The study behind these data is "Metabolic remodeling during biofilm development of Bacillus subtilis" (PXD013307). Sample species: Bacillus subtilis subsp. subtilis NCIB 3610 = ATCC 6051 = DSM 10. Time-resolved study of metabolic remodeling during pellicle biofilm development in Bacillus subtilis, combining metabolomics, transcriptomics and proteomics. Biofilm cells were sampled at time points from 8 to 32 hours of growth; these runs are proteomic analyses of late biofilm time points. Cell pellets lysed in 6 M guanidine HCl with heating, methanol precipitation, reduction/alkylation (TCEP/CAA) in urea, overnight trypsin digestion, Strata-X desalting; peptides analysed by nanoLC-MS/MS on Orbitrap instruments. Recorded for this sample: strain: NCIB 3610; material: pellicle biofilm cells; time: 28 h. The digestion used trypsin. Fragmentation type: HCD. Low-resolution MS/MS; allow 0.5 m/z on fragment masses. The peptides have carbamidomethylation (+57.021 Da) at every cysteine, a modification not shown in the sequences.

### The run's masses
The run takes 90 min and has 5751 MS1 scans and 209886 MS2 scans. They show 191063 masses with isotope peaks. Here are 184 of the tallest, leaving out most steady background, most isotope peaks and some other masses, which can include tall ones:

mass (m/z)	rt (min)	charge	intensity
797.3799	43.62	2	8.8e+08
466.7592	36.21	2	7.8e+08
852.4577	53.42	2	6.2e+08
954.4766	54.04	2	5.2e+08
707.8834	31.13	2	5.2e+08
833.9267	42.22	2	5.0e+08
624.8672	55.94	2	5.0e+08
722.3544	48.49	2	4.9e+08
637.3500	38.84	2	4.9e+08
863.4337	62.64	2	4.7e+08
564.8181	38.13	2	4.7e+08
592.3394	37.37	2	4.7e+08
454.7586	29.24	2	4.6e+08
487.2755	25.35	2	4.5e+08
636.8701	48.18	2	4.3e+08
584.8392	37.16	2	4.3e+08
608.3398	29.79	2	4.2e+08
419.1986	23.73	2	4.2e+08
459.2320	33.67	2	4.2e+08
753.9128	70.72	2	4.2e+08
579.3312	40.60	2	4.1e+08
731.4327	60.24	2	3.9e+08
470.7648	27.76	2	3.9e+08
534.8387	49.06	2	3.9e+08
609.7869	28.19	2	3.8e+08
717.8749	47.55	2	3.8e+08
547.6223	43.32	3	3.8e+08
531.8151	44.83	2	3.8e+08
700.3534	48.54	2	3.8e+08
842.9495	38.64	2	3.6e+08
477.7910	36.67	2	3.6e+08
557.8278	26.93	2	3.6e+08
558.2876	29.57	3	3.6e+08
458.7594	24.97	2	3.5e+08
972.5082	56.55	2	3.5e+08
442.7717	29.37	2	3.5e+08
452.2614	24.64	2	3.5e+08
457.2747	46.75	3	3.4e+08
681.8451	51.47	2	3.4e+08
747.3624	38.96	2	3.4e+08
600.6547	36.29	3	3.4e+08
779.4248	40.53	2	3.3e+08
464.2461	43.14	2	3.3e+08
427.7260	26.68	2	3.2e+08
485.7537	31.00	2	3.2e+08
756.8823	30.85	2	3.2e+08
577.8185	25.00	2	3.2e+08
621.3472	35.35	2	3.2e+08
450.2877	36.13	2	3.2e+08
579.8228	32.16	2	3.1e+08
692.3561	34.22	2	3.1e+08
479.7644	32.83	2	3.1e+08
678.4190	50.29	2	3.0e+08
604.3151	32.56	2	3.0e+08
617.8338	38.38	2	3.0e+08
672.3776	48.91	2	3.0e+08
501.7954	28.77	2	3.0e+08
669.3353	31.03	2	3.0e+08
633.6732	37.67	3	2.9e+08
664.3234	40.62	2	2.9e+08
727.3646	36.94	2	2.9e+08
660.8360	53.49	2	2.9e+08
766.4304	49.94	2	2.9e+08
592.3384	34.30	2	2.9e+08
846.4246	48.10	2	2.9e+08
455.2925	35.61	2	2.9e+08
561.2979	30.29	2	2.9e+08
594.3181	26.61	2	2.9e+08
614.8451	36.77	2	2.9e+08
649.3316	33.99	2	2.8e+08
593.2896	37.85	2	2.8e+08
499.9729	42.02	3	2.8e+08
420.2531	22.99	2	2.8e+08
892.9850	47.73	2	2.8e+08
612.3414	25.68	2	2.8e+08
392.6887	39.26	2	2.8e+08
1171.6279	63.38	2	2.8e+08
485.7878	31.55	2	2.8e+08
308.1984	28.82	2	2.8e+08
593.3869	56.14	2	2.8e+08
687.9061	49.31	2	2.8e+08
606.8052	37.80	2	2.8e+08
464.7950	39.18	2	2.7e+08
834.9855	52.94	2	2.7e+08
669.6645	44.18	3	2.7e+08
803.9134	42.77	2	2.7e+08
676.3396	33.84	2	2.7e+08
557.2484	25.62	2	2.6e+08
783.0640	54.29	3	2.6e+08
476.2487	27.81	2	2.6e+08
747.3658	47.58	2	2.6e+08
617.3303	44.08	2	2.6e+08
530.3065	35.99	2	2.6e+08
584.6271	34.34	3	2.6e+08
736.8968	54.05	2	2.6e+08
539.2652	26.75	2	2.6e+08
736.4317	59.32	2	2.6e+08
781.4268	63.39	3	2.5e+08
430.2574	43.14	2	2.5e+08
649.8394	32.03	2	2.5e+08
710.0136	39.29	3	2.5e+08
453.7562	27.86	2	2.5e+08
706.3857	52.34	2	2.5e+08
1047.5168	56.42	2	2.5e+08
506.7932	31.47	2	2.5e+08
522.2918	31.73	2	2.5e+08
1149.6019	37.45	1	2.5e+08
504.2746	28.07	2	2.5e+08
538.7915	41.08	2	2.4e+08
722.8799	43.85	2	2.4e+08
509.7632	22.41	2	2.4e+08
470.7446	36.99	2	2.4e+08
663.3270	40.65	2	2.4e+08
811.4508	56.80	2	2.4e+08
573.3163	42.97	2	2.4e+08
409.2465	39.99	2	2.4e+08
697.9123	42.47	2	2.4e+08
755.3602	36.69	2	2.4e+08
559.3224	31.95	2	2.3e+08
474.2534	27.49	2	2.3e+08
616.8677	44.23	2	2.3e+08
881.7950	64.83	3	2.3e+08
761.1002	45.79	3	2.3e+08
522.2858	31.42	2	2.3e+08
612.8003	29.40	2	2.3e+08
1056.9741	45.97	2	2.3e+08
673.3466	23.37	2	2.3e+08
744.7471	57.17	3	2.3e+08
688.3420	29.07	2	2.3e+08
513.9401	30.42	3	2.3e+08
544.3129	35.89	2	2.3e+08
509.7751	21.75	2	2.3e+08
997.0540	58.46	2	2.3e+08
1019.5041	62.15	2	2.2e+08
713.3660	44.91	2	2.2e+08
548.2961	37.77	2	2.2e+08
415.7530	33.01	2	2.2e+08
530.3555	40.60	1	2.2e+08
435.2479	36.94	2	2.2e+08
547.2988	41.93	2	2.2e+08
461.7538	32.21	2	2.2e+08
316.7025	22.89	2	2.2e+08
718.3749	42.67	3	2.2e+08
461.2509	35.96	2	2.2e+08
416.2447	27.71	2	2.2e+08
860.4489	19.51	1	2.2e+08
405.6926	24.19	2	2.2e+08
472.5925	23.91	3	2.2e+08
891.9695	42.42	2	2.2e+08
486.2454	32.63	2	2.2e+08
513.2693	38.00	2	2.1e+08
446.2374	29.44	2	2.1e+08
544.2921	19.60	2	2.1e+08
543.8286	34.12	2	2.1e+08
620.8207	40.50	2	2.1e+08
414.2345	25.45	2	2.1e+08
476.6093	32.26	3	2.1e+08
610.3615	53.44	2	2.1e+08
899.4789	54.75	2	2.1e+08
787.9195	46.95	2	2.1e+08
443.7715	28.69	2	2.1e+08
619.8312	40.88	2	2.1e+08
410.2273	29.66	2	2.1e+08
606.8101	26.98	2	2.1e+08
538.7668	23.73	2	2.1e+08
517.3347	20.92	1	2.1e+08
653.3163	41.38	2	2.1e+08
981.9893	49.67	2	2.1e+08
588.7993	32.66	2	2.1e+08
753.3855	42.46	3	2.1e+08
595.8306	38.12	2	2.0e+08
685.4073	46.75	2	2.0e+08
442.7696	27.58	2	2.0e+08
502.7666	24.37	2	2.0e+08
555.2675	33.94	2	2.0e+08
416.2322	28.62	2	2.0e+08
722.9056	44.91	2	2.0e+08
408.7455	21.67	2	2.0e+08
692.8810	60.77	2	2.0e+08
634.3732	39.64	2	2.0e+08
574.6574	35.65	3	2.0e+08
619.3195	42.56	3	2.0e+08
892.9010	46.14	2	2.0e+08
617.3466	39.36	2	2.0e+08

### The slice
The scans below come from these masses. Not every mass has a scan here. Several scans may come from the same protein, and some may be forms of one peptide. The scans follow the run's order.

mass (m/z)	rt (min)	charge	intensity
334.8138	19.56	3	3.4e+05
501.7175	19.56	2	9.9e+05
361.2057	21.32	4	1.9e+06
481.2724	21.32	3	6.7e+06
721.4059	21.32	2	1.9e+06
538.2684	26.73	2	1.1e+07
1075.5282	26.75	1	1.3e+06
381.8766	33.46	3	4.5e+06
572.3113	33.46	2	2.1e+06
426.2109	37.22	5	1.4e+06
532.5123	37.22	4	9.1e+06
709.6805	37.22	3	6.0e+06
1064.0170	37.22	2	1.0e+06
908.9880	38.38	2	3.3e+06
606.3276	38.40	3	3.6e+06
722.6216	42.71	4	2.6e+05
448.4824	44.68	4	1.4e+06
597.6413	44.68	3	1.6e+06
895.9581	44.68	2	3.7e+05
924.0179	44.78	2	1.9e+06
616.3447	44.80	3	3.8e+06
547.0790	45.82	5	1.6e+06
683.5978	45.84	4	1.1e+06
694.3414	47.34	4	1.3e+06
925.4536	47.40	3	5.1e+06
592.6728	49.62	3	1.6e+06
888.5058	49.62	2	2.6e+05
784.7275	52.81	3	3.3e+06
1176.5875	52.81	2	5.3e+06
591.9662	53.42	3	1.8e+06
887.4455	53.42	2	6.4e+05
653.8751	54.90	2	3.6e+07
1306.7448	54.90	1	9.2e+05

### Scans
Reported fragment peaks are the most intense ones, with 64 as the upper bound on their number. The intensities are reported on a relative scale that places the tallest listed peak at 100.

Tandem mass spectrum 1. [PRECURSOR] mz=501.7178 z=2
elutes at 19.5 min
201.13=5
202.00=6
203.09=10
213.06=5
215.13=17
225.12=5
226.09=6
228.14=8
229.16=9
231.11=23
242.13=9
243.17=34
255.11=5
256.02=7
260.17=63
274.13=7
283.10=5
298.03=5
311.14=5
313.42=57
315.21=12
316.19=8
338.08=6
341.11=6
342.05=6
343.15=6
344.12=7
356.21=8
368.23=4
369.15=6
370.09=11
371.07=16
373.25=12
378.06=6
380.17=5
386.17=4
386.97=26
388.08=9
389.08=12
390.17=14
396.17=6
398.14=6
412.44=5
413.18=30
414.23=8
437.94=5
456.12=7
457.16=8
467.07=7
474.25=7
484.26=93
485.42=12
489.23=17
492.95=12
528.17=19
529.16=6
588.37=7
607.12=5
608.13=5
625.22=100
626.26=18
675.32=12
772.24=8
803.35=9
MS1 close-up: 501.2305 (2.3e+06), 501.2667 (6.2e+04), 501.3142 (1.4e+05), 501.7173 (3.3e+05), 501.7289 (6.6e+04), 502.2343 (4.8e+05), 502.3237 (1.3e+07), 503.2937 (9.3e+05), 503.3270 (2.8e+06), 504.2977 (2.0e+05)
Peptide candidates:
1. DDFPDTHR	firm, 99%
Fragment ions:
| m/z | ion |
|---|---|
| 413.18 | y(3) |
| 528.17 | y(4) |
| 625.22 | y(5) |
| 313.42 | y(5)++ |
| 772.24 | y(6) |
| 386.97 | y(6)++ |
| 231.11 | b(2) |
| 378.06 | b(3) |
| 396.17 | y(3)-NH3 |
| 213.06 | b(2)-H2O |
| 457.16 | b(4)-H2O |
| 203.09 | a(2) |
| 492.95 | p-H2O++ |
| 414.23 | y(3) M+1 |
| 529.16 | y(4) M+1 |
| 626.26 | y(5) M+1 |

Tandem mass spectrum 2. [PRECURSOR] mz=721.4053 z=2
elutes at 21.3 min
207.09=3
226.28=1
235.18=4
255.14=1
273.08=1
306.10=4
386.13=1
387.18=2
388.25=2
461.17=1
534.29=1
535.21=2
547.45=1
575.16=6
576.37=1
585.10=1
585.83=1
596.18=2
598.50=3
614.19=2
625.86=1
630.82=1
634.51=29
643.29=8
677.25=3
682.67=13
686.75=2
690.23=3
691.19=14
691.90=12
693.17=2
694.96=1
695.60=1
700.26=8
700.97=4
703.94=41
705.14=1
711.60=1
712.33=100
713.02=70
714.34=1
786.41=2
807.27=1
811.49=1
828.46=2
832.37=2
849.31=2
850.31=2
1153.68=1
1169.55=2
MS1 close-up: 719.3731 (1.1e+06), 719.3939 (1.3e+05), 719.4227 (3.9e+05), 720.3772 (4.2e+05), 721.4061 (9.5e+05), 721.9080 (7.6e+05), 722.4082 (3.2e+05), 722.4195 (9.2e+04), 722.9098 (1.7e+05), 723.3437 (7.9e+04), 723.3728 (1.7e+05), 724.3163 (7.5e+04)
Peptide candidates:
1. YAALRPRPQVDR	firm, 99%
Fragment ions:
| m/z | ion |
|---|---|
| 614.19 | y(5) |
| 235.18 | b(2) |
| 306.10 | b(3) |
| 575.16 | b(5) |
| 634.51 | b(11)++ |
| 596.18 | y(5)-H2O |
| 207.09 | a(2) |
| 712.33 | p-H2O++ |

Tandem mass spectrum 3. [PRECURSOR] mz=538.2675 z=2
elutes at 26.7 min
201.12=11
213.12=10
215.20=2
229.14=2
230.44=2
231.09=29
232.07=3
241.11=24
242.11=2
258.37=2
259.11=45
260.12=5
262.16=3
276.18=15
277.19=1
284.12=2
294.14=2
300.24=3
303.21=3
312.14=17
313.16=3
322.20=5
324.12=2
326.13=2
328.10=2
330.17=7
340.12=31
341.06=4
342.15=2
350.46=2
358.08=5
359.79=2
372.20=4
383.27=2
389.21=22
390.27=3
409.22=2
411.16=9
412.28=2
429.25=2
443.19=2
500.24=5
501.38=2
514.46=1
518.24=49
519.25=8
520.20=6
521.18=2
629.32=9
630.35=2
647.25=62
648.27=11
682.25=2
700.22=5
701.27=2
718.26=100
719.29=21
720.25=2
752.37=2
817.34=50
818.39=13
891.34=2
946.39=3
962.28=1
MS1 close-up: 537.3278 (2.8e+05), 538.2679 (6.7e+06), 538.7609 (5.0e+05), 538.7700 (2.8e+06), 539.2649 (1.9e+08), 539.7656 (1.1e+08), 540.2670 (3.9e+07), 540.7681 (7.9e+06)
Peptide candidates:
1. EEVAEELTR	firm, 99%
Fragment ions:
| m/z | ion |
|---|---|
| 276.18 | y(2) |
| 389.21 | y(3) |
| 518.24 | y(4) |
| 647.25 | y(5) |
| 718.26 | y(6) |
| 817.34 | y(7) |
| 409.22 | y(7)++ |
| 946.39 | y(8) |
| 259.11 | b(2) |
| 358.08 | b(3) |
| 372.20 | y(3)-NH3 |
| 500.24 | y(4)-H2O |
| 629.32 | y(5)-H2O |
| 700.22 | y(6)-H2O |
| 241.11 | b(2)-H2O |
| 340.12 | b(3)-H2O |
| 411.16 | b(4)-H2O |
| 231.09 | a(2) |
| 330.17 | a(3) |
| 390.27 | y(3) M+1 |
| 412.28 | b(4)-H2O M+1 |
| 501.38 | y(4)-H2O M+1 |
| 519.25 | y(4) M+1 |
| 648.27 | y(5) M+1 |
| 719.29 | y(6) M+1 |
| 818.39 | y(7) M+1 |

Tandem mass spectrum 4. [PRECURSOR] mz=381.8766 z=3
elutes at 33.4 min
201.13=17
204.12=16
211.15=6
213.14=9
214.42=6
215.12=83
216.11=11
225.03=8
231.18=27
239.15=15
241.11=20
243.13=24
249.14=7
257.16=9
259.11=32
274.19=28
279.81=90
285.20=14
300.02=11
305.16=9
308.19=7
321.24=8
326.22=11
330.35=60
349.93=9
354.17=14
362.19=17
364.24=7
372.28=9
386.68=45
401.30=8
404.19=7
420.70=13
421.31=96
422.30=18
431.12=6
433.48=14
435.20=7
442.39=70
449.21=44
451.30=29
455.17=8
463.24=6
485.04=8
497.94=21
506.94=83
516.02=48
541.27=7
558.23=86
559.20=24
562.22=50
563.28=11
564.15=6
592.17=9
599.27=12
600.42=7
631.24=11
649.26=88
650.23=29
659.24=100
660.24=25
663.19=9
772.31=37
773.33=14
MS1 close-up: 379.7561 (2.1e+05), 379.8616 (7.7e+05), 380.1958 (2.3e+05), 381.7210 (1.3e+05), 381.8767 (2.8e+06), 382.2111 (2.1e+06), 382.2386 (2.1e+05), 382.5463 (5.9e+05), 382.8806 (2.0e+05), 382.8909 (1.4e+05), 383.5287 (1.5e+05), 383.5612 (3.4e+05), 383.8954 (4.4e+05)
Peptide candidates:
1. LEELTHFVR	firm, 99%
Fragment ions:
| m/z | ion |
|---|---|
| 274.19 | y(2) |
| 421.31 | y(3) |
| 211.15 | y(3)++ |
| 558.23 | y(4) |
| 279.81 | y(4)++ |
| 659.24 | y(5) |
| 330.35 | y(5)++ |
| 772.31 | y(6) |
| 386.68 | y(6)++ |
| 451.30 | y(7)++ |
| 516.02 | y(8)++ |
| 372.28 | b(3) |
| 362.19 | b(6)++ |
| 257.16 | y(2)-NH3 |
| 404.19 | y(3)-NH3 |
| 541.27 | y(4)-NH3 |
| 321.24 | y(5)-H2O++ |
| 225.03 | b(2)-H2O |
| 354.17 | b(3)-H2O |
| 215.12 | a(2) |
| 243.13 | b(2) or b(4)++ |
| 422.30 | y(3) M+1 |
| 559.20 | y(4) M+1 |
| 660.24 | y(5) M+1 |
| 773.33 | y(6) M+1 |

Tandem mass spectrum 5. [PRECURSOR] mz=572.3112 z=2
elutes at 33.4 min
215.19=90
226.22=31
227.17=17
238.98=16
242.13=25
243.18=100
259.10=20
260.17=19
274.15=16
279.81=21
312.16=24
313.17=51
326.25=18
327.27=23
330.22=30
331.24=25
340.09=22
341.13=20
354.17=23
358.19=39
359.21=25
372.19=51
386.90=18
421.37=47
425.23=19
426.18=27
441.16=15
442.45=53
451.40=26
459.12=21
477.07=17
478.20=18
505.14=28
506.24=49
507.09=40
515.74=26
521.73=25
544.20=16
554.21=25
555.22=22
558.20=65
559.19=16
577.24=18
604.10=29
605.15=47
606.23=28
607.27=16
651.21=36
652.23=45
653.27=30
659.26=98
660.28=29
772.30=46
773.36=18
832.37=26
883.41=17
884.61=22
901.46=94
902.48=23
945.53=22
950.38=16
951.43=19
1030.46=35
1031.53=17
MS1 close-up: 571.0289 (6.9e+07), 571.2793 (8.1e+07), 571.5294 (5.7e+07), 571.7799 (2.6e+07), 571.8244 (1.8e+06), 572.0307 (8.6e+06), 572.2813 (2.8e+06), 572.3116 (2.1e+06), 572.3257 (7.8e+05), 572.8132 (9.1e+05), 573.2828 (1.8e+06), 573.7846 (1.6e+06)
Same neutral mass as scan 4, in a different charge state and at about the same time. The peaks in common include that scan's y(4), y(4)++, y(5), y(5)++, y(6), y(6)++, y(7)++ and y(8)++.
Peptide candidates:
1. LEELTHFVR	firm, 99%
Fragment ions:
| m/z | ion |
|---|---|
| 274.15 | y(2) |
| 421.37 | y(3) |
| 558.20 | y(4) |
| 279.81 | y(4)++ |
| 659.26 | y(5) |
| 330.22 | y(5)++ |
| 772.30 | y(6) |
| 386.90 | y(6)++ |
| 901.46 | y(7) |
| 451.40 | y(7)++ |
| 1030.46 | y(8) |
| 515.74 | y(8)++ |
| 243.18 | b(2) |
| 372.19 | b(3) |
| 883.41 | y(7)-H2O |
| 354.17 | b(3)-H2O |
| 951.43 | b(8)-H2O |
| 215.19 | a(2) |
| 559.19 | y(4) M+1 |
| 660.28 | y(5) M+1 |
| 773.36 | y(6) M+1 |
| 902.48 | y(7) M+1 |
| 1031.53 | y(8) M+1 |

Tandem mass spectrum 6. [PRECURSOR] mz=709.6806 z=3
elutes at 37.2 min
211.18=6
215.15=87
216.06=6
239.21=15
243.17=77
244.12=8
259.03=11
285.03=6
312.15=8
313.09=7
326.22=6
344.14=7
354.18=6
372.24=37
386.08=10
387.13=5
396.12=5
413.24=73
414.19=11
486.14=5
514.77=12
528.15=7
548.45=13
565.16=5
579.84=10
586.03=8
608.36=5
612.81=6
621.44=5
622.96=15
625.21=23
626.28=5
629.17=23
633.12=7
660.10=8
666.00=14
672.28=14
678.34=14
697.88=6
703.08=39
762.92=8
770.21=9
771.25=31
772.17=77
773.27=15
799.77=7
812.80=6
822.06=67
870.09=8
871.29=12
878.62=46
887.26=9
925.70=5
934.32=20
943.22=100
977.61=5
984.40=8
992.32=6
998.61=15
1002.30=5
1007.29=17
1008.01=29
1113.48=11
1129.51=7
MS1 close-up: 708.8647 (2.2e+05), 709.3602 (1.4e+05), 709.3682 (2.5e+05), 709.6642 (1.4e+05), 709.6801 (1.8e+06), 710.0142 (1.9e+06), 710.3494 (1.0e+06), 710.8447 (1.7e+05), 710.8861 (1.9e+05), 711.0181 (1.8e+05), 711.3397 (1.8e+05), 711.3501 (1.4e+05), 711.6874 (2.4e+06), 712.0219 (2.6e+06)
Compared with scan 4, the neutral mass is about 983.41 Da heavier. Recurring here: scan 4's b(3). Shifted by that mass, divided by the ion's charge: scan 4's y(3)++ to 703.08 (y(11)++ here), y(4)++ to 771.25 (y(12)++ here), y(5)++ to 822.06 (y(13)++ here), y(6)++ to 878.62 (y(14)++ here), y(7)++ to 943.22 (y(15)++ here).
Peptide candidates:
1. LEELTHFVRDDFPDTHR	firm, 99%
Fragment ions:
| m/z | ion |
|---|---|
| 312.15 | y(2) |
| 413.24 | y(3) |
| 528.15 | y(4) |
| 625.21 | y(5) |
| 887.26 | y(7) |
| 1002.30 | y(8) |
| 579.84 | y(9)++ |
| 703.08 | y(11)++ |
| 771.25 | y(12)++ |
| 514.77 | y(12)+++ |
| 822.06 | y(13)++ |
| 548.45 | y(13)+++ |
| 878.62 | y(14)++ |
| 943.22 | y(15)++ |
| 1007.29 | y(16)++ |
| 672.28 | y(16)+++ |
| 243.17 | b(2) |
| 372.24 | b(3) |
| 678.34 | b(11)++ |
| 396.12 | y(3)-NH3 |
| 608.36 | y(5)-NH3 |
| 984.40 | y(8)-H2O |
| 998.61 | y(16)-H2O++ |
| 354.18 | b(3)-H2O |
| 215.15 | a(2) |
| 344.14 | a(3) |
| 629.17 | y(10)++ or y(15)+++ |
| 414.19 | y(3) M+1 |
| 626.28 | y(5) M+1 |

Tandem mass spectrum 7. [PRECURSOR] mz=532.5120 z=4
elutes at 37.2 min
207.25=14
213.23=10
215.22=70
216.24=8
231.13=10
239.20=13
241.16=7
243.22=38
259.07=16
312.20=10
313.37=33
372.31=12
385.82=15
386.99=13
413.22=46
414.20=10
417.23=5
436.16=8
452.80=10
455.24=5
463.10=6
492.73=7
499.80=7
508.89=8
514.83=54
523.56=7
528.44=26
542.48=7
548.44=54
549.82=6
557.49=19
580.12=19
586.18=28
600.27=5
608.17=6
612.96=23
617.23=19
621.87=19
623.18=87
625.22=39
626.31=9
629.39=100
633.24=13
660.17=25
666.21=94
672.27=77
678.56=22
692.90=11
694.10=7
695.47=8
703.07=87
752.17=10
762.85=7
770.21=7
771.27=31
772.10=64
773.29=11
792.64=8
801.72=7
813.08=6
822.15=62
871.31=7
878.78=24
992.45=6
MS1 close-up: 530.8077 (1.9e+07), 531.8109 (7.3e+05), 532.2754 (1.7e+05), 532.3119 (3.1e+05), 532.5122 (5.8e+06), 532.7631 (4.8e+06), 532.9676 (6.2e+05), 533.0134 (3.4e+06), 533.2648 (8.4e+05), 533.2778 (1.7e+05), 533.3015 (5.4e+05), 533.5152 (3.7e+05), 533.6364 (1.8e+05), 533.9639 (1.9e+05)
Same neutral mass as scan 6, in a different charge state and at about the same time. The peaks in common include scan 6's y(5), y(11)++, y(12)++, y(12)+++, y(13)++, y(13)+++, y(14)++ and y(16)+++.
Peptide candidates:
1. LEELTHFVRDDFPDTHR	firm, 99%
Fragment ions:
| m/z | ion |
|---|---|
| 312.20 | y(2) |
| 413.22 | y(3) |
| 207.25 | y(3)++ |
| 625.22 | y(5) |
| 313.37 | y(5)++ |
| 629.39 | y(10)++ |
| 703.07 | y(11)++ |
| 771.27 | y(12)++ |
| 514.83 | y(12)+++ |
| 822.15 | y(13)++ |
| 548.44 | y(13)+++ |
| 878.78 | y(14)++ |
| 672.27 | y(16)+++ |
| 243.22 | b(2) |
| 372.31 | b(3) |
| 586.18 | b(5) |
| 678.56 | b(11)++ |
| 452.80 | b(11)+++ |
| 752.17 | b(12)++ |
| 608.17 | y(5)-NH3 |
| 492.73 | y(8)-H2O++ |
| 215.22 | a(2) |
| 580.12 | y(9)++ or y(14)-H2O+++ |
| 414.20 | y(3) M+1 |
| 626.31 | y(5) M+1 |

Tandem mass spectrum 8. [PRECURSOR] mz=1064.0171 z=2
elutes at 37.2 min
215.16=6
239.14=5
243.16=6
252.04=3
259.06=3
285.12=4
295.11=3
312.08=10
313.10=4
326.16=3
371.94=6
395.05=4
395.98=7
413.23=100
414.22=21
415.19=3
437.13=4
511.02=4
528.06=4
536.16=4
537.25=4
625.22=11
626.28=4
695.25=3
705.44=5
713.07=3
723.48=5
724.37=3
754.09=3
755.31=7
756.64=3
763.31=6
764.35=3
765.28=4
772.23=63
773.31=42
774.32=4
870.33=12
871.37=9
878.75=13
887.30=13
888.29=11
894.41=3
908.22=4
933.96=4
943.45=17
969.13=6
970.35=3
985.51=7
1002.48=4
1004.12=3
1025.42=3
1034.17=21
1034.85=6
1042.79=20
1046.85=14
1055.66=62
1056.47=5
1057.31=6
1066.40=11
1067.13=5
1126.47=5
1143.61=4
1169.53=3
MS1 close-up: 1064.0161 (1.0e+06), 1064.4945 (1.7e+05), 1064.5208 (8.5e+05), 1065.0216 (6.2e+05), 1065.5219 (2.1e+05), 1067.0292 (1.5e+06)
The same neutral mass as scan 6, at another charge and at about the same time. Recurring here: scan 6's y(2), y(3), y(4), y(5), y(7), y(8), y(14)++ and y(15)++.
Peptide candidates:
1. LEELTHFVRDDFPDTHR	firm, 99%
Fragment ions:
| m/z | ion |
|---|---|
| 312.08 | y(2) |
| 413.23 | y(3) |
| 528.06 | y(4) |
| 625.22 | y(5) |
| 772.23 | y(6) |
| 887.30 | y(7) |
| 1002.48 | y(8) |
| 878.75 | y(14)++ |
| 943.45 | y(15)++ |
| 243.16 | b(2) |
| 870.33 | b(7) |
| 295.11 | y(2)-NH3 |
| 395.05 | y(3)-H2O |
| 755.31 | y(6)-NH3 |
| 215.16 | a(2) |
| 695.25 | a(6) |
| 414.22 | y(3) M+1 |
| 626.28 | y(5) M+1 |

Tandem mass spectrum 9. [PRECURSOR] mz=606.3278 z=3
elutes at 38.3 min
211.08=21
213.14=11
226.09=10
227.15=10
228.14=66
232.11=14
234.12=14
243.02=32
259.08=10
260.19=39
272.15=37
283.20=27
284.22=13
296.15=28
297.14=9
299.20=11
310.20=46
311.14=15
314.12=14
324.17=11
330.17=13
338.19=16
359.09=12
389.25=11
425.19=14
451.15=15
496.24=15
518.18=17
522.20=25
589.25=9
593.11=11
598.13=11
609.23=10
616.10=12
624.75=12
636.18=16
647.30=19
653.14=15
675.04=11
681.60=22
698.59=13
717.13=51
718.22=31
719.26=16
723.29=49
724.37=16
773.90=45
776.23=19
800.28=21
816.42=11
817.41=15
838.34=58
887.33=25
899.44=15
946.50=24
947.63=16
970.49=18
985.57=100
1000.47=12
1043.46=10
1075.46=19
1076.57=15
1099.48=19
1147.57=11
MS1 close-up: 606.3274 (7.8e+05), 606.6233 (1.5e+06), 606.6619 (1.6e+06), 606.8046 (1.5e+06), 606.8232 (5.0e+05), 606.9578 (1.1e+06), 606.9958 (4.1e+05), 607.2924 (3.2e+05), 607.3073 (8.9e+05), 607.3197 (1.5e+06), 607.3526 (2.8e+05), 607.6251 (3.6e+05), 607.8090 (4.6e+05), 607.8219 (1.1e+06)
Against scan 3, the neutral mass is about 741.44 Da heavier. The peaks in common include scan 3's y(3), y(4), y(5), y(7) and y(8). Moved by the same mass: scan 3's b(2) to 1000.47 (b(10) here), b(3) to 1099.48 (b(11) here).
Peptide candidates:
1. TGIIAGTKEEVAEELTR	firm, 99%
Fragment ions:
| m/z | ion |
|---|---|
| 389.25 | y(3) |
| 518.18 | y(4) |
| 647.30 | y(5) |
| 324.17 | y(5)++ |
| 817.41 | y(7) |
| 946.50 | y(8) |
| 1075.46 | y(9) |
| 653.14 | y(11)++ |
| 681.60 | y(12)++ |
| 717.13 | y(13)++ |
| 773.90 | y(14)++ |
| 272.15 | b(3) |
| 1000.47 | b(10) |
| 1099.48 | b(11) |
| 259.08 | y(2)-NH3 |
| 947.63 | y(8) M+1 |
| 1076.57 | y(9) M+1 |

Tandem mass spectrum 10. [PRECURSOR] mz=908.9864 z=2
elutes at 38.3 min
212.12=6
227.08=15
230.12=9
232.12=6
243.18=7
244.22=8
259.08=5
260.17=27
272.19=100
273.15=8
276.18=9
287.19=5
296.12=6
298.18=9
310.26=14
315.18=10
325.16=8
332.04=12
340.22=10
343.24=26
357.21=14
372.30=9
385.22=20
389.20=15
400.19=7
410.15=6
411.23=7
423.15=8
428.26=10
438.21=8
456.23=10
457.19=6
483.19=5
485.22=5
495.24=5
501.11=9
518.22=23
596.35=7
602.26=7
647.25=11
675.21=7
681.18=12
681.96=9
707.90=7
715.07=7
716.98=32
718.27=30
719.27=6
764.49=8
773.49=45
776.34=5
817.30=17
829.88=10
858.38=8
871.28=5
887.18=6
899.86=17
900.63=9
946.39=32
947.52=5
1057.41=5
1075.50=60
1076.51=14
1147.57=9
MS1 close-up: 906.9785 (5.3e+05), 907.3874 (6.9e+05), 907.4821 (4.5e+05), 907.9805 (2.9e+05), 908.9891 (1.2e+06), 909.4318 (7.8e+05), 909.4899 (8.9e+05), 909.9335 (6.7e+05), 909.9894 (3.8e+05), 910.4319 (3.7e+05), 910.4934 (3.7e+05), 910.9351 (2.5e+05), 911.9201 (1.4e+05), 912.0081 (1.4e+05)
Same neutral mass as scan 9, at another charge and at about the same time. Recurring here: scan 9's y(3), y(4), y(5), y(7), y(8), y(9), y(13)++ and y(14)++.
Peptide candidates:
1. TGIIAGTKEEVAEELTR	firm, 99%
Fragment ions:
| m/z | ion |
|---|---|
| 276.18 | y(2) |
| 389.20 | y(3) |
| 518.22 | y(4) |
| 647.25 | y(5) |
| 718.27 | y(6) |
| 817.30 | y(7) |
| 946.39 | y(8) |
| 1075.50 | y(9) |
| 602.26 | y(10)++ |
| 716.98 | y(13)++ |
| 773.49 | y(14)++ |
| 829.88 | y(15)++ |
| 858.38 | y(16)++ |
| 272.19 | b(3) |
| 385.22 | b(4) |
| 456.23 | b(5) |
| 871.28 | b(9) |
| 259.08 | y(2)-NH3 |
| 1057.41 | y(9)-H2O |
| 764.49 | y(14)-H2O++ |
| 438.21 | b(5)-H2O |
| 495.24 | b(6)-H2O |
| 596.35 | b(7)-H2O |
| 244.22 | a(3) |
| 357.21 | a(4) |
| 428.26 | a(5) |
| 485.22 | a(6) |
| 899.86 | p-H2O++ |
| 719.27 | y(6) M+1 |
| 947.52 | y(8) M+1 |
| 1076.51 | y(9) M+1 |

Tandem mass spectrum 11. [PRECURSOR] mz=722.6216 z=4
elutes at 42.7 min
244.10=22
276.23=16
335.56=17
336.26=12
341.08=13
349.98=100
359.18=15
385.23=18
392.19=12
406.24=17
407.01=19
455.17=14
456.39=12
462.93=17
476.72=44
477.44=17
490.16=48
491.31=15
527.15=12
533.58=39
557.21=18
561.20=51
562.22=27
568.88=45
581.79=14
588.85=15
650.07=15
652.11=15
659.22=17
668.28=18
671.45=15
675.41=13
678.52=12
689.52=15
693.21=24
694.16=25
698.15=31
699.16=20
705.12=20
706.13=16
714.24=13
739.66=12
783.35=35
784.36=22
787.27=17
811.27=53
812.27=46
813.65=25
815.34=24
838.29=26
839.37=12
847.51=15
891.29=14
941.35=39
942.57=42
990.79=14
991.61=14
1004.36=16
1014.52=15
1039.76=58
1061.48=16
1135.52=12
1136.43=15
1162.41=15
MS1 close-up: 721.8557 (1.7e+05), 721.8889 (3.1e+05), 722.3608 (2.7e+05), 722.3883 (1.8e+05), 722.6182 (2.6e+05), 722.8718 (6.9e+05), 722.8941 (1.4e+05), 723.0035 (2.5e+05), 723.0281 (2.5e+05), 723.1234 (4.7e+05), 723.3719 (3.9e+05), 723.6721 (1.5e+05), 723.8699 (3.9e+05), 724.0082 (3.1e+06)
Peptide candidates:
1. RAFDAHLPPGSEAEFHLAPAVFAAHTK	firm, 99%
Fragment ions:
| m/z | ion |
|---|---|
| 385.23 | y(3) |
| 527.15 | y(5) |
| 941.35 | y(9) |
| 990.79 | y(19)++ |
| 693.21 | y(20)+++ |
| 490.16 | b(4) |
| 561.20 | b(5) |
| 698.15 | b(6) |
| 349.98 | b(6)++ |
| 811.27 | b(7) |
| 406.24 | b(7)++ |
| 675.41 | b(13)++ |
| 739.66 | b(14)++ |
| 813.65 | b(15)++ |
| 891.29 | b(8)-NH3 |
| 491.31 | b(4) M+1 |

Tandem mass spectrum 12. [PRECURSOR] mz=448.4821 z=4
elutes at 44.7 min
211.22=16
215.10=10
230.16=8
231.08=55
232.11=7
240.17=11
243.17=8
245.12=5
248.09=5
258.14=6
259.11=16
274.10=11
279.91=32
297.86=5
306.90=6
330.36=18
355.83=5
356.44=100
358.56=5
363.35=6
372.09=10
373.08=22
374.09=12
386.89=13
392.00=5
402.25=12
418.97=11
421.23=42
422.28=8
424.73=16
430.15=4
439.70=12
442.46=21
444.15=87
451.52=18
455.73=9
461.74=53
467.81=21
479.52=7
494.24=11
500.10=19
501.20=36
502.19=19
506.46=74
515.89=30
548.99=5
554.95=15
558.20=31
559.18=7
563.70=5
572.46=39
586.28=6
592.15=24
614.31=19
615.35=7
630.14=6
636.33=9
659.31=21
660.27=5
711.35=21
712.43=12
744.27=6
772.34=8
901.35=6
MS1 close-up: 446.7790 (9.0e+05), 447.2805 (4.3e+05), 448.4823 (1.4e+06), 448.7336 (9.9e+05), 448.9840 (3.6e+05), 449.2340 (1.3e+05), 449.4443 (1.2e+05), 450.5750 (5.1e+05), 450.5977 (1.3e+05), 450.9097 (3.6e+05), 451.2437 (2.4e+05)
Compared with scan 4, the neutral mass is about 647.29 Da heavier. Recurring here: that scan's y(4), y(4)++, y(5), y(5)++, y(6), y(6)++, y(7)++ and y(8)++.
Peptide candidates:
1. QFDEKLEELTHFVR	firm, 99%
Fragment ions:
| m/z | ion |
|---|---|
| 274.10 | y(2) |
| 421.23 | y(3) |
| 211.22 | y(3)++ |
| 558.20 | y(4) |
| 279.91 | y(4)++ |
| 659.31 | y(5) |
| 330.36 | y(5)++ |
| 772.34 | y(6) |
| 386.89 | y(6)++ |
| 901.35 | y(7) |
| 451.52 | y(7)++ |
| 515.89 | y(8)++ |
| 572.46 | y(9)++ |
| 636.33 | y(10)++ |
| 424.73 | y(10)+++ |
| 467.81 | y(11)+++ |
| 258.14 | b(2)-H2O |
| 259.11 | b(2)-NH3 |
| 373.08 | b(3)-H2O |
| 744.27 | b(6)-NH3 |
| 248.09 | a(2) |
| 444.15 | p-H2O++++ |
| 422.28 | y(3) M+1 |
| 559.18 | y(4) M+1 |
| 660.27 | y(5) M+1 |

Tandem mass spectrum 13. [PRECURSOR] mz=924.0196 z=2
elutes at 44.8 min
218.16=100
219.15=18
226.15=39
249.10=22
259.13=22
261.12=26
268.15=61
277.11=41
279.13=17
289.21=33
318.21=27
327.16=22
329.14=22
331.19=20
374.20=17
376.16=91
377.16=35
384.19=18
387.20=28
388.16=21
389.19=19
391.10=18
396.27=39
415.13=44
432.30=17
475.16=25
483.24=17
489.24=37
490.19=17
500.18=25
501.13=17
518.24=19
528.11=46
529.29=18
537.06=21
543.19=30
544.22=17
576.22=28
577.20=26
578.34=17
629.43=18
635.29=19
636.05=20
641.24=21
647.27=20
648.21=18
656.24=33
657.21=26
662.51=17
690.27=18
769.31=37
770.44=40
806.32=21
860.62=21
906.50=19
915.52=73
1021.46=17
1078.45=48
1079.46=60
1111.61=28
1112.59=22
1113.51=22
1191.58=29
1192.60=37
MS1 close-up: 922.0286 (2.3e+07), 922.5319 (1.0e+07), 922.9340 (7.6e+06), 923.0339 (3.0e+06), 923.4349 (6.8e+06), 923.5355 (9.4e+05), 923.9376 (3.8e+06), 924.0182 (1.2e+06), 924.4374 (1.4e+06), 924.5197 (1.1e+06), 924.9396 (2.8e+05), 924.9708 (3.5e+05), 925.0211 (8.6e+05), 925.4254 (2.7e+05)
Peptide candidates:
1. KPGIFLLGGSTESAISAAK	firm, 99%
Fragment ions:
| m/z | ion |
|---|---|
| 218.16 | y(2) |
| 289.21 | y(3) |
| 376.16 | y(4) |
| 489.24 | y(5) |
| 647.27 | y(7) |
| 1021.46 | y(11) |
| 1078.45 | y(12) |
| 1191.58 | y(13) |
| 226.15 | b(2) |
| 396.27 | b(4) |
| 543.19 | b(5) |
| 656.24 | b(6) |
| 769.31 | b(7) |

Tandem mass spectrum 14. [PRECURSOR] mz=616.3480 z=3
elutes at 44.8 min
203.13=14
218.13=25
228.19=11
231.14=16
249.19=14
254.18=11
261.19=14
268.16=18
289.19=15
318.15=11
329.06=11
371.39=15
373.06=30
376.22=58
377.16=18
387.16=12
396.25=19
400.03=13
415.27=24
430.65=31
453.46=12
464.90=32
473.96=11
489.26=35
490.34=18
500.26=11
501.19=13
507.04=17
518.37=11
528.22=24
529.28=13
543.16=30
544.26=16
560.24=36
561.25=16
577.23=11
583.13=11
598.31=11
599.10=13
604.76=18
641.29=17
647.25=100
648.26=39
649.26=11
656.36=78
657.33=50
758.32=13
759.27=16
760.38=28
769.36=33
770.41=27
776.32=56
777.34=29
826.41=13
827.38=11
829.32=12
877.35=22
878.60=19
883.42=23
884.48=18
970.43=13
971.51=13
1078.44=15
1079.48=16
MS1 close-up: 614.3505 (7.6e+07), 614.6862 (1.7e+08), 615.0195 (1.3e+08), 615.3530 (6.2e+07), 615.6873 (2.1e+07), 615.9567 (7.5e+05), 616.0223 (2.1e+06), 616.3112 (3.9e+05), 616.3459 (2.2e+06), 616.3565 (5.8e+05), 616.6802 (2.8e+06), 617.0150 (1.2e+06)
The same neutral mass as scan 13, at another charge and at about the same time. Recurring here: that scan's b(6), b(7), y(2), y(3), y(4), y(5), y(7) and y(12).
Peptide candidates:
1. KPGIFLLGGSTESAISAAK	firm, 99%
Fragment ions:
| m/z | ion |
|---|---|
| 218.13 | y(2) |
| 289.19 | y(3) |
| 376.22 | y(4) |
| 489.26 | y(5) |
| 560.24 | y(6) |
| 647.25 | y(7) |
| 776.32 | y(8) |
| 877.35 | y(9) |
| 1078.44 | y(12) |
| 396.25 | b(4) |
| 656.36 | b(6) |
| 769.36 | b(7) |
| 826.41 | b(8) |
| 883.42 | b(9) |
| 970.43 | b(10) |
| 758.32 | y(8)-H2O |
| 759.27 | y(8)-NH3 |
| 377.16 | y(4) M+1 |
| 561.25 | y(6) M+1 |
| 648.26 | y(7) M+1 |
| 777.34 | y(8) M+1 |

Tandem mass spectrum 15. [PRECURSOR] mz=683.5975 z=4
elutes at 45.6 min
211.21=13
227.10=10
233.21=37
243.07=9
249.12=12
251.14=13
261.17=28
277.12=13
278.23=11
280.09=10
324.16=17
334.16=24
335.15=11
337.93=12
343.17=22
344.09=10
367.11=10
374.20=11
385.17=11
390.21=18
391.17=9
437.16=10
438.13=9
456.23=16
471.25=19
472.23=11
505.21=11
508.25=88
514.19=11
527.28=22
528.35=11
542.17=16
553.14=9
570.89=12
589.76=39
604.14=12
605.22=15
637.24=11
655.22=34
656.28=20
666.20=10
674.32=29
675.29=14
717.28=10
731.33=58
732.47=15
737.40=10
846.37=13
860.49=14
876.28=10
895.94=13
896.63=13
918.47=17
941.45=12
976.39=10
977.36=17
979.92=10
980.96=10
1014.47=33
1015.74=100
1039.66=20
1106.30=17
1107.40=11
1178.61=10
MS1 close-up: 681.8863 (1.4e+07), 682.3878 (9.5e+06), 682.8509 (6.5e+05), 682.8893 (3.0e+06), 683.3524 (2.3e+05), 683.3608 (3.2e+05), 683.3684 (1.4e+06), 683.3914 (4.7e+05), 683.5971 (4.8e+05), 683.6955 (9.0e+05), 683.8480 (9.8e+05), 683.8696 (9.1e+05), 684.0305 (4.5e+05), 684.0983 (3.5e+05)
Relative to scan 11, the neutral mass is about 156.10 Da lighter. Recurring here: that scan's y(3), y(5) and y(9). Shifted by that mass: scan 11's b(4) to 334.16 (b(3) here), b(6) to 542.17 (b(5) here), b(7) to 655.22 (b(6) here).
Peptide candidates:
1. AFDAHLPPGSEAEFHLAPAVFAAHTK	good, 90%
Fragment ions:
| m/z | ion |
|---|---|
| 385.17 | y(3) |
| 456.23 | y(4) |
| 527.28 | y(5) |
| 674.32 | y(6) |
| 941.45 | y(9) |
| 334.16 | b(3) |
| 542.17 | b(5) |
| 655.22 | b(6) |
| 860.49 | b(16)++ |
| 895.94 | b(17)++ |
| 979.92 | b(19)++ |
| 637.24 | b(6)-H2O |
| 528.35 | y(5) M+1 |
| 675.29 | y(6) M+1 |

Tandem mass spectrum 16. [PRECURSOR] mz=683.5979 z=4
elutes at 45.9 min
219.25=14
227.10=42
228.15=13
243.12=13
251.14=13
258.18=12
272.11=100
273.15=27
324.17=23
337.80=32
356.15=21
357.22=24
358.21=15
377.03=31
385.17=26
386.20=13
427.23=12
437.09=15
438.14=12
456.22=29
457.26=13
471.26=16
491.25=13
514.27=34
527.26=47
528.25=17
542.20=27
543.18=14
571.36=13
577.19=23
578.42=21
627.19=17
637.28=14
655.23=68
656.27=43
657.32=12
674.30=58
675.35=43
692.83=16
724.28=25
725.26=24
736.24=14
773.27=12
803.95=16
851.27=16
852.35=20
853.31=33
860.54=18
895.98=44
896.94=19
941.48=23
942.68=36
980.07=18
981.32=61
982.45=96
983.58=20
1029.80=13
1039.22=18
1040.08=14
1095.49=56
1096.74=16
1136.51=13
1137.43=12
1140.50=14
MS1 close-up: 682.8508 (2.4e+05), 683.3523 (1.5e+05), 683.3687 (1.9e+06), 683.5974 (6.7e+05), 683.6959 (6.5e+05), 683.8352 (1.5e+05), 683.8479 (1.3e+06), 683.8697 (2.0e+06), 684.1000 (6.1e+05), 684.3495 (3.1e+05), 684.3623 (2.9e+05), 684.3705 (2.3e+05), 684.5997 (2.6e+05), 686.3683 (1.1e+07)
The same precursor as scan 15 and at about the same time. Recurring here: that scan's b(16)++, b(17)++, b(19)++, y(3), y(4), y(5), y(6) and y(9).
Peptide candidates:
1. AFDAHLPPGSEAEFHLAPAVFAAHTK	good, 90%
Fragment ions:
| m/z | ion |
|---|---|
| 385.17 | y(3) |
| 456.22 | y(4) |
| 527.26 | y(5) |
| 674.30 | y(6) |
| 337.80 | y(6)++ |
| 773.27 | y(7) |
| 941.48 | y(9) |
| 1039.22 | y(20)++ |
| 1095.49 | y(21)++ |
| 542.20 | b(5) |
| 272.11 | b(5)++ |
| 655.23 | b(6) |
| 803.95 | b(15)++ |
| 860.54 | b(16)++ |
| 895.98 | b(17)++ |
| 980.07 | b(19)++ |
| 637.28 | b(6)-H2O |
| 528.25 | y(5) M+1 |

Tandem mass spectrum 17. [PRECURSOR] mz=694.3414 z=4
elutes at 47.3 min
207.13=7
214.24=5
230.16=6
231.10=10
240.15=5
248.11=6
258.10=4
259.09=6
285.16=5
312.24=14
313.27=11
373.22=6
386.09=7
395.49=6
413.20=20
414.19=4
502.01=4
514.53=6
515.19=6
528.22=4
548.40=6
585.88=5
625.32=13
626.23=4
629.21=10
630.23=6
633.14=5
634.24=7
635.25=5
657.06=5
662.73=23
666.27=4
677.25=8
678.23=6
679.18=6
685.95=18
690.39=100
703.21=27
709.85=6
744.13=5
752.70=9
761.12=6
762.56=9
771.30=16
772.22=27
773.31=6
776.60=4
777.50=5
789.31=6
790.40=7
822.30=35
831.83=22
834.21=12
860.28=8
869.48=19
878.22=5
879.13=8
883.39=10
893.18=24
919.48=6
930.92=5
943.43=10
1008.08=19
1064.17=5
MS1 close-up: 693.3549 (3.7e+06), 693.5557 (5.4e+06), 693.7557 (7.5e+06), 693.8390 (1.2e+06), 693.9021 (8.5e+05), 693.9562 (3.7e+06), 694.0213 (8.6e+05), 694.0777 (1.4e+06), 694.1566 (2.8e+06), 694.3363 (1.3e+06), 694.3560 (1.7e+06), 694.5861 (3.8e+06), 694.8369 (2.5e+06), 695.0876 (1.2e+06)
Relative to scan 6, the neutral mass is about 647.32 Da heavier. Recurring here: that scan's y(2), y(3), y(4), y(5), y(11)++, y(12)++, y(13)++ and y(15)++.
Peptide candidates:
1. QFDEKLEELTHFVRDDFPDTHR	good, 90%
Fragment ions:
| m/z | ion |
|---|---|
| 312.24 | y(2) |
| 413.20 | y(3) |
| 528.22 | y(4) |
| 625.32 | y(5) |
| 772.22 | y(6) |
| 703.21 | y(11)++ |
| 771.30 | y(12)++ |
| 822.30 | y(13)++ |
| 943.43 | y(15)++ |
| 1064.17 | y(17)++ |
| 752.70 | y(18)+++ |
| 685.95 | b(11)++ |
| 762.56 | y(12)-H2O++ |
| 258.10 | b(2)-H2O |
| 259.09 | b(2)-NH3 |
| 373.22 | b(3)-H2O |
| 248.11 | a(2) |
| 629.21 | y(15)+++ or y(10)++ |
| 869.48 | y(7)-H2O or y(14)-H2O++ |
| 414.19 | y(3) M+1 |
| 626.23 | y(5) M+1 |
| 773.31 | y(6) M+1 |

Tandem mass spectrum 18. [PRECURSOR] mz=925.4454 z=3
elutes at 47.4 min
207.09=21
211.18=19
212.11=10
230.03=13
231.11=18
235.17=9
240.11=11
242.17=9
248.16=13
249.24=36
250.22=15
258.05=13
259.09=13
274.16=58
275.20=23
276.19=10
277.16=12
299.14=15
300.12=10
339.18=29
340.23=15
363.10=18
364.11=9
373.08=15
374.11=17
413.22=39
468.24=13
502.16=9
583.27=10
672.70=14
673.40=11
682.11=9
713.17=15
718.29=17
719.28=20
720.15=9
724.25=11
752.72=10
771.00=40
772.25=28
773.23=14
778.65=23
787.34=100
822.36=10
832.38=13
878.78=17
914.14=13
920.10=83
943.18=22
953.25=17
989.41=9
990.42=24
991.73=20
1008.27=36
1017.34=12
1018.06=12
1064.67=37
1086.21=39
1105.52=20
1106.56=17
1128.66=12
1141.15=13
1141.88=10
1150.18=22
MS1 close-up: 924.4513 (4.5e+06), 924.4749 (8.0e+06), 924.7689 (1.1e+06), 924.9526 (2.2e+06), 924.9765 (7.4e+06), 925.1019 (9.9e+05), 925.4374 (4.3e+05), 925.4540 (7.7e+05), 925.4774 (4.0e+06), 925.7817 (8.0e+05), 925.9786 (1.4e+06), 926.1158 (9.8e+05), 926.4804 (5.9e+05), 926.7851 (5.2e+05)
Peptide candidates:
1. QFDEKLEELTHFVRDDFPDTHR	good, 90%
Fragment ions:
| m/z | ion |
|---|---|
| 413.22 | y(3) |
| 943.18 | y(15)++ |
| 258.05 | b(2)-H2O |
| 259.09 | b(2)-NH3 |
| 373.08 | b(3)-H2O |
| 374.11 | b(3)-NH3 |
| 248.16 | a(2) |
| 363.10 | a(3) |
| 502.16 | b(4)-H2O or y(8)++ |
| 878.78 | y(14)++ or b(14)-NH3++ |

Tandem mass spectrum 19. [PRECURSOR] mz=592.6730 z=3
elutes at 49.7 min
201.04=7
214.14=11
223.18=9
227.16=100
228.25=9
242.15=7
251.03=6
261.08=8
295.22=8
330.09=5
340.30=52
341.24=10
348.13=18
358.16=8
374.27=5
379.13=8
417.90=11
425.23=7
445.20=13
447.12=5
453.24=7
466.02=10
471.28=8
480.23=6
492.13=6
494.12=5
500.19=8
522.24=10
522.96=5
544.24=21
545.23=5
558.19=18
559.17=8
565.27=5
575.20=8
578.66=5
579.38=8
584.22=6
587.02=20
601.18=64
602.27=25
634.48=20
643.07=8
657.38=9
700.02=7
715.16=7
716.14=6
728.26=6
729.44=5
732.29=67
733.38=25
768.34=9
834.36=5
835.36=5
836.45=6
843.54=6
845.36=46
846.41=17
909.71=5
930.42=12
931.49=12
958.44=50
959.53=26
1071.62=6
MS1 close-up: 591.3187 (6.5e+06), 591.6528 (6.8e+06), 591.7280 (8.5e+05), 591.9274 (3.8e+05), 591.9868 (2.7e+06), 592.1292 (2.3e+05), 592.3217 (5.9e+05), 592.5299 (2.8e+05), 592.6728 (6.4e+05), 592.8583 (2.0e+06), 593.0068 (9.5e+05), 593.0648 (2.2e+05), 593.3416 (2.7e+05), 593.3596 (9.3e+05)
Peptide candidates:
1. QLSYQLLSDAVLAAKR	firm, 99%
Fragment ions:
| m/z | ion |
|---|---|
| 374.27 | y(3) |
| 445.20 | y(4) |
| 223.18 | y(4)++ |
| 558.19 | y(5) |
| 657.38 | y(6) |
| 843.54 | y(8) |
| 930.42 | y(9) |
| 466.02 | y(9)++ |
| 522.24 | y(10)++ |
| 643.07 | y(12)++ |
| 768.34 | y(14)++ |
| 242.15 | b(2) |
| 492.13 | b(4) |
| 601.18 | b(11)-H2O++ |
| 214.14 | a(2) |
| 559.17 | y(5) M+1 |

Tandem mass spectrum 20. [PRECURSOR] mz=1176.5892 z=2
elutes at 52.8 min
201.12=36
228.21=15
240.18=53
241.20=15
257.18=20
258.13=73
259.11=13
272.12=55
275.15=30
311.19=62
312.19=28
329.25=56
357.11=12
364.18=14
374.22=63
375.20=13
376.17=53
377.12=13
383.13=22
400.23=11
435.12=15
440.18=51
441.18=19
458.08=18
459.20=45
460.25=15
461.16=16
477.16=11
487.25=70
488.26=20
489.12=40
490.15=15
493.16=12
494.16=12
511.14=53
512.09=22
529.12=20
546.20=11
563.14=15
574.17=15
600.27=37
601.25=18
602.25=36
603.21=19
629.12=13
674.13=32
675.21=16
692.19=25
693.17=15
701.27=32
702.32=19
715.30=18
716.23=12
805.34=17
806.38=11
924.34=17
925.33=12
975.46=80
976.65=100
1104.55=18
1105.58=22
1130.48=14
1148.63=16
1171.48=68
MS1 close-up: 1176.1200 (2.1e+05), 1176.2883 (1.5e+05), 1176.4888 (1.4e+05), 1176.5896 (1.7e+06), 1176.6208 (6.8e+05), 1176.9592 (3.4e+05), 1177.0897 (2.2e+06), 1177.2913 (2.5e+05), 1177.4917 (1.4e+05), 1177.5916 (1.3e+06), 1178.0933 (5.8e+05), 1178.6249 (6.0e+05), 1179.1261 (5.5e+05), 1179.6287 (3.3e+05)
Peptide candidates:
1. EQAEAYLENVTEPYDIIVQK	firm, 99%
Fragment ions:
| m/z | ion |
|---|---|
| 275.15 | y(2) |
| 374.22 | y(3) |
| 487.25 | y(4) |
| 600.27 | y(5) |
| 715.30 | y(6) |
| 975.46 | y(8) |
| 1104.55 | y(9) |
| 258.13 | b(2) |
| 329.25 | b(3) |
| 458.08 | b(4) |
| 529.12 | b(5) |
| 692.19 | b(6) |
| 805.34 | b(7) |
| 257.18 | y(2)-H2O |
| 357.11 | y(3)-NH3 |
| 240.18 | b(2)-H2O |
| 311.19 | b(3)-H2O |
| 440.18 | b(4)-H2O |
| 511.14 | b(5)-H2O |
| 674.13 | b(6)-H2O |
| 1130.48 | b(10)-NH3 |
| 375.20 | y(3) M+1 |
| 488.26 | y(4) M+1 |
| 601.25 | y(5) M+1 |
| 693.17 | b(6) M+1 |
| 806.38 | b(7) M+1 |

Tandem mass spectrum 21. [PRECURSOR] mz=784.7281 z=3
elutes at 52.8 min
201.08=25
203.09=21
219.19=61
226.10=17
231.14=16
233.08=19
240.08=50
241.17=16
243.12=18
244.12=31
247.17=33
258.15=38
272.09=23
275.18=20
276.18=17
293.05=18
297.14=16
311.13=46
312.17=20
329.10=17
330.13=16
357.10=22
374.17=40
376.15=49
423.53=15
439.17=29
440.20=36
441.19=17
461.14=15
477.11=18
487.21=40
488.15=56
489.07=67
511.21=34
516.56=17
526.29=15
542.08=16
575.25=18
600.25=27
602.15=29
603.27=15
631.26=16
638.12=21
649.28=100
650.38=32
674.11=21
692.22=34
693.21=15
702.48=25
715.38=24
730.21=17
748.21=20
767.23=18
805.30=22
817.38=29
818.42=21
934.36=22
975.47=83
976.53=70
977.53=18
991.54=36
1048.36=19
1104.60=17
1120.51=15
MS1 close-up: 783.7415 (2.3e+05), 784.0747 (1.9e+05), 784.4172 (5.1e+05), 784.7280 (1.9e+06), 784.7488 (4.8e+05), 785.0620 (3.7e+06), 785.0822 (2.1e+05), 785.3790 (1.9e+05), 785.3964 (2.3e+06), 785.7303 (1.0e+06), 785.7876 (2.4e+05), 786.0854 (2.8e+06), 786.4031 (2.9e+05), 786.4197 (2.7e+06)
The same neutral mass as scan 20, at another charge and at about the same time. Recurring here: that scan's b(7), y(2), y(3), y(4), y(5), y(6), y(8) and y(9).
Peptide candidates:
1. EQAEAYLENVTEPYDIIVQK	firm, 99%
Fragment ions:
| m/z | ion |
|---|---|
| 275.18 | y(2) |
| 374.17 | y(3) |
| 487.21 | y(4) |
| 244.12 | y(4)++ |
| 600.25 | y(5) |
| 715.38 | y(6) |
| 975.47 | y(8) |
| 1104.60 | y(9) |
| 329.10 | b(3) |
| 692.22 | b(6) |
| 805.30 | b(7) |
| 934.36 | b(8) |
| 1048.36 | b(9) |
| 240.08 | b(2)-H2O |
| 440.20 | b(4)-H2O or y(7)++ |
| 693.21 | b(6) M+1 |

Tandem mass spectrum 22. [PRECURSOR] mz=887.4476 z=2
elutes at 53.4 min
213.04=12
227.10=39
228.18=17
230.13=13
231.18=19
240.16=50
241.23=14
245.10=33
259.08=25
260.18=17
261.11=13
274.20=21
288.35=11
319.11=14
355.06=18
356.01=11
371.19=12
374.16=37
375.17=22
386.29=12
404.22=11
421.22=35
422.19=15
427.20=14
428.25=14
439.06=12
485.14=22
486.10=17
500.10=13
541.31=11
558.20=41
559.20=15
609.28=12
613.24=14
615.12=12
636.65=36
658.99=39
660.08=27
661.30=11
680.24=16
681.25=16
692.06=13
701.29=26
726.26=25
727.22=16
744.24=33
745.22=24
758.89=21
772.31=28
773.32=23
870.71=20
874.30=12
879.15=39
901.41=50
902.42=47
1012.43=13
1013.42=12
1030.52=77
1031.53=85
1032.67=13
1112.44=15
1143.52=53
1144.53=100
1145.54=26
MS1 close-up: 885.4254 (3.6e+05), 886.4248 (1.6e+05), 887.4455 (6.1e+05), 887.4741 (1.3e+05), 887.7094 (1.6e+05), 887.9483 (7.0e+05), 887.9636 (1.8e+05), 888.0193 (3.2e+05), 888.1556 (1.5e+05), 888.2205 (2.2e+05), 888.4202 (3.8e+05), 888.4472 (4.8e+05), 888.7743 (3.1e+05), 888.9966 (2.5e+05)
Relative to scan 12, this peptide measures about 17.02 Da lighter. The peaks in common include that scan's y(2), y(3), y(4), y(6), y(7) and y(10)++.
Peptide candidates:
1. (-17.03)-QFDEKLEELTHFVR	firm, 99%
Fragment ions:
| m/z | ion |
|---|---|
| 274.20 | y(2) |
| 421.22 | y(3) |
| 558.20 | y(4) |
| 772.31 | y(6) |
| 901.41 | y(7) |
| 1030.52 | y(8) |
| 1143.52 | y(9) |
| 636.65 | y(10)++ |
| 259.08 | b(2) |
| 374.16 | b(3) |
| 744.24 | b(6) |
| 1012.43 | y(8)-H2O |
| 485.14 | b(4)-H2O |
| 613.24 | b(5)-H2O |
| 726.26 | b(6)-H2O |
| 559.20 | y(4) M+1 |

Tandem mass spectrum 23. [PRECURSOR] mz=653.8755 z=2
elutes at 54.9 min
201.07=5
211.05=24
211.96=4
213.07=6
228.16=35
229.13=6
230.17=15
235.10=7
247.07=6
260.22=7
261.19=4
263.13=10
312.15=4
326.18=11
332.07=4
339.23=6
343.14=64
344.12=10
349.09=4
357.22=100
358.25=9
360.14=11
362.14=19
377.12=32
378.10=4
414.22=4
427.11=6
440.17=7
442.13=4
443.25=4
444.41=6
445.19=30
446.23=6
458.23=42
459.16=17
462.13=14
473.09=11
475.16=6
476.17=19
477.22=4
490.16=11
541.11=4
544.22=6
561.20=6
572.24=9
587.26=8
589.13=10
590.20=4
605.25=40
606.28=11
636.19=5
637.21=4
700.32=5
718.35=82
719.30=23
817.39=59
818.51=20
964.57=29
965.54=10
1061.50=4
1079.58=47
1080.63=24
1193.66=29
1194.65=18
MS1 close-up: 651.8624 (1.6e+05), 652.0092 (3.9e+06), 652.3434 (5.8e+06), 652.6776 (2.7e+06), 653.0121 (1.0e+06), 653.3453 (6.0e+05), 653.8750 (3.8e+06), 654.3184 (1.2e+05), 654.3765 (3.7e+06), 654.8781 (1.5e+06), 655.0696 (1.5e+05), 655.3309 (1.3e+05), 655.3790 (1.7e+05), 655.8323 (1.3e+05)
Peptide candidates:
1. INDFVIFTPIK	firm, 99%
Fragment ions:
| m/z | ion |
|---|---|
| 260.22 | y(2) |
| 357.22 | y(3) |
| 458.23 | y(4) |
| 605.25 | y(5) |
| 718.35 | y(6) |
| 817.39 | y(7) |
| 964.57 | y(8) |
| 1079.58 | y(9) |
| 1193.66 | y(10) |
| 228.16 | b(2) |
| 343.14 | b(3) |
| 490.16 | b(4) |
| 589.13 | b(5) |
| 339.23 | y(3)-H2O |
| 440.17 | y(4)-H2O |
| 587.26 | y(5)-H2O |
| 700.32 | y(6)-H2O |
| 1061.50 | y(9)-H2O |
| 211.05 | b(2)-NH3 |
| 326.18 | b(3)-NH3 |
| 473.09 | b(4)-NH3 |
| 572.24 | b(5)-NH3 |
| 462.13 | a(4) |
| 561.20 | a(5) |
| 358.25 | y(3) M+1 |
| 459.16 | y(4) M+1 |
| 590.20 | b(5) M+1 |
| 606.28 | y(5) M+1 |
| 719.30 | y(6) M+1 |
| 818.51 | y(7) M+1 |
| 965.54 | y(8) M+1 |
| 1080.63 | y(9) M+1 |
| 1194.65 | y(10) M+1 |

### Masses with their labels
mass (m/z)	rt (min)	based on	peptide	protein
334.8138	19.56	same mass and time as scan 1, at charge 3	DDFPDTHR	cmoO
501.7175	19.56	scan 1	DDFPDTHR	cmoO
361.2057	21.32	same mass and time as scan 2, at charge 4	YAALRPRPQVDR	cmoO
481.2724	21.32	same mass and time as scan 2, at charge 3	YAALRPRPQVDR	cmoO
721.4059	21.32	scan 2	YAALRPRPQVDR	cmoO
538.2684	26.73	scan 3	EEVAEELTR	cmoO
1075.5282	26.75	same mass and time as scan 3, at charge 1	EEVAEELTR	cmoO
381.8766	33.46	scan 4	LEELTHFVR	cmoO
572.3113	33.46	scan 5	LEELTHFVR	cmoO
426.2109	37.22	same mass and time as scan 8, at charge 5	LEELTHFVRDDFPDTHR	cmoO
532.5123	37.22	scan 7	LEELTHFVRDDFPDTHR	cmoO
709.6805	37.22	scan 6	LEELTHFVRDDFPDTHR	cmoO
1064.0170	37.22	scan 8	LEELTHFVRDDFPDTHR	cmoO
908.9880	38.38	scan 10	TGIIAGTKEEVAEELTR	cmoO
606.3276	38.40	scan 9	TGIIAGTKEEVAEELTR	cmoO
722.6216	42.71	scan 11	RAFDAHLPPGSEAEFHLAPAVFAAHTK	cmoO
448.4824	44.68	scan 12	QFDEKLEELTHFVR	cmoO
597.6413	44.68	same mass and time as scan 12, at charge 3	QFDEKLEELTHFVR	cmoO
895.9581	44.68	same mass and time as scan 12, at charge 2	QFDEKLEELTHFVR	cmoO
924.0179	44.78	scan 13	KPGIFLLGGSTESAISAAK	cmoO
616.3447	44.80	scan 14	KPGIFLLGGSTESAISAAK	cmoO
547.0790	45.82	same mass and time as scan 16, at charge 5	AFDAHLPPGSEAEFHLAPAVFAAHTK	cmoO
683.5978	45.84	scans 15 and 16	AFDAHLPPGSEAEFHLAPAVFAAHTK	cmoO
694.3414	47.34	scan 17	QFDEKLEELTHFVRDDFPDTHR	cmoO
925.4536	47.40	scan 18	QFDEKLEELTHFVRDDFPDTHR	cmoO
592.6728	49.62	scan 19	QLSYQLLSDAVLAAKR	cmoO
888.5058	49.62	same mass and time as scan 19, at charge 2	QLSYQLLSDAVLAAKR	cmoO
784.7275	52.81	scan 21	EQAEAYLENVTEPYDIIVQK	cmoO
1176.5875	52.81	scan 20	EQAEAYLENVTEPYDIIVQK	cmoO
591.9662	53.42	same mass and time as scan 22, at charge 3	(-17.03)-QFDEKLEELTHFVR	cmoO
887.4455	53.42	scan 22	(-17.03)-QFDEKLEELTHFVR	cmoO
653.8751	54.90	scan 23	INDFVIFTPIK	cmoO
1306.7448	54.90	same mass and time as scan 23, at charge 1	INDFVIFTPIK	cmoO

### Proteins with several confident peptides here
- Scans 1, 2, 3, 4, 5, 6, 7, 8, 9, 10, 11, 12, 13, 14, 15, 16, 17, 18, 19, 20, 21, 22 and 23: 14 peptides of N-acetyl-S-alkylcysteine monooxygenase (cmoO, O34846). These scans cover residues 130-182, 205-231, 260-296, 303-313 and 319-334 of its 334 residues.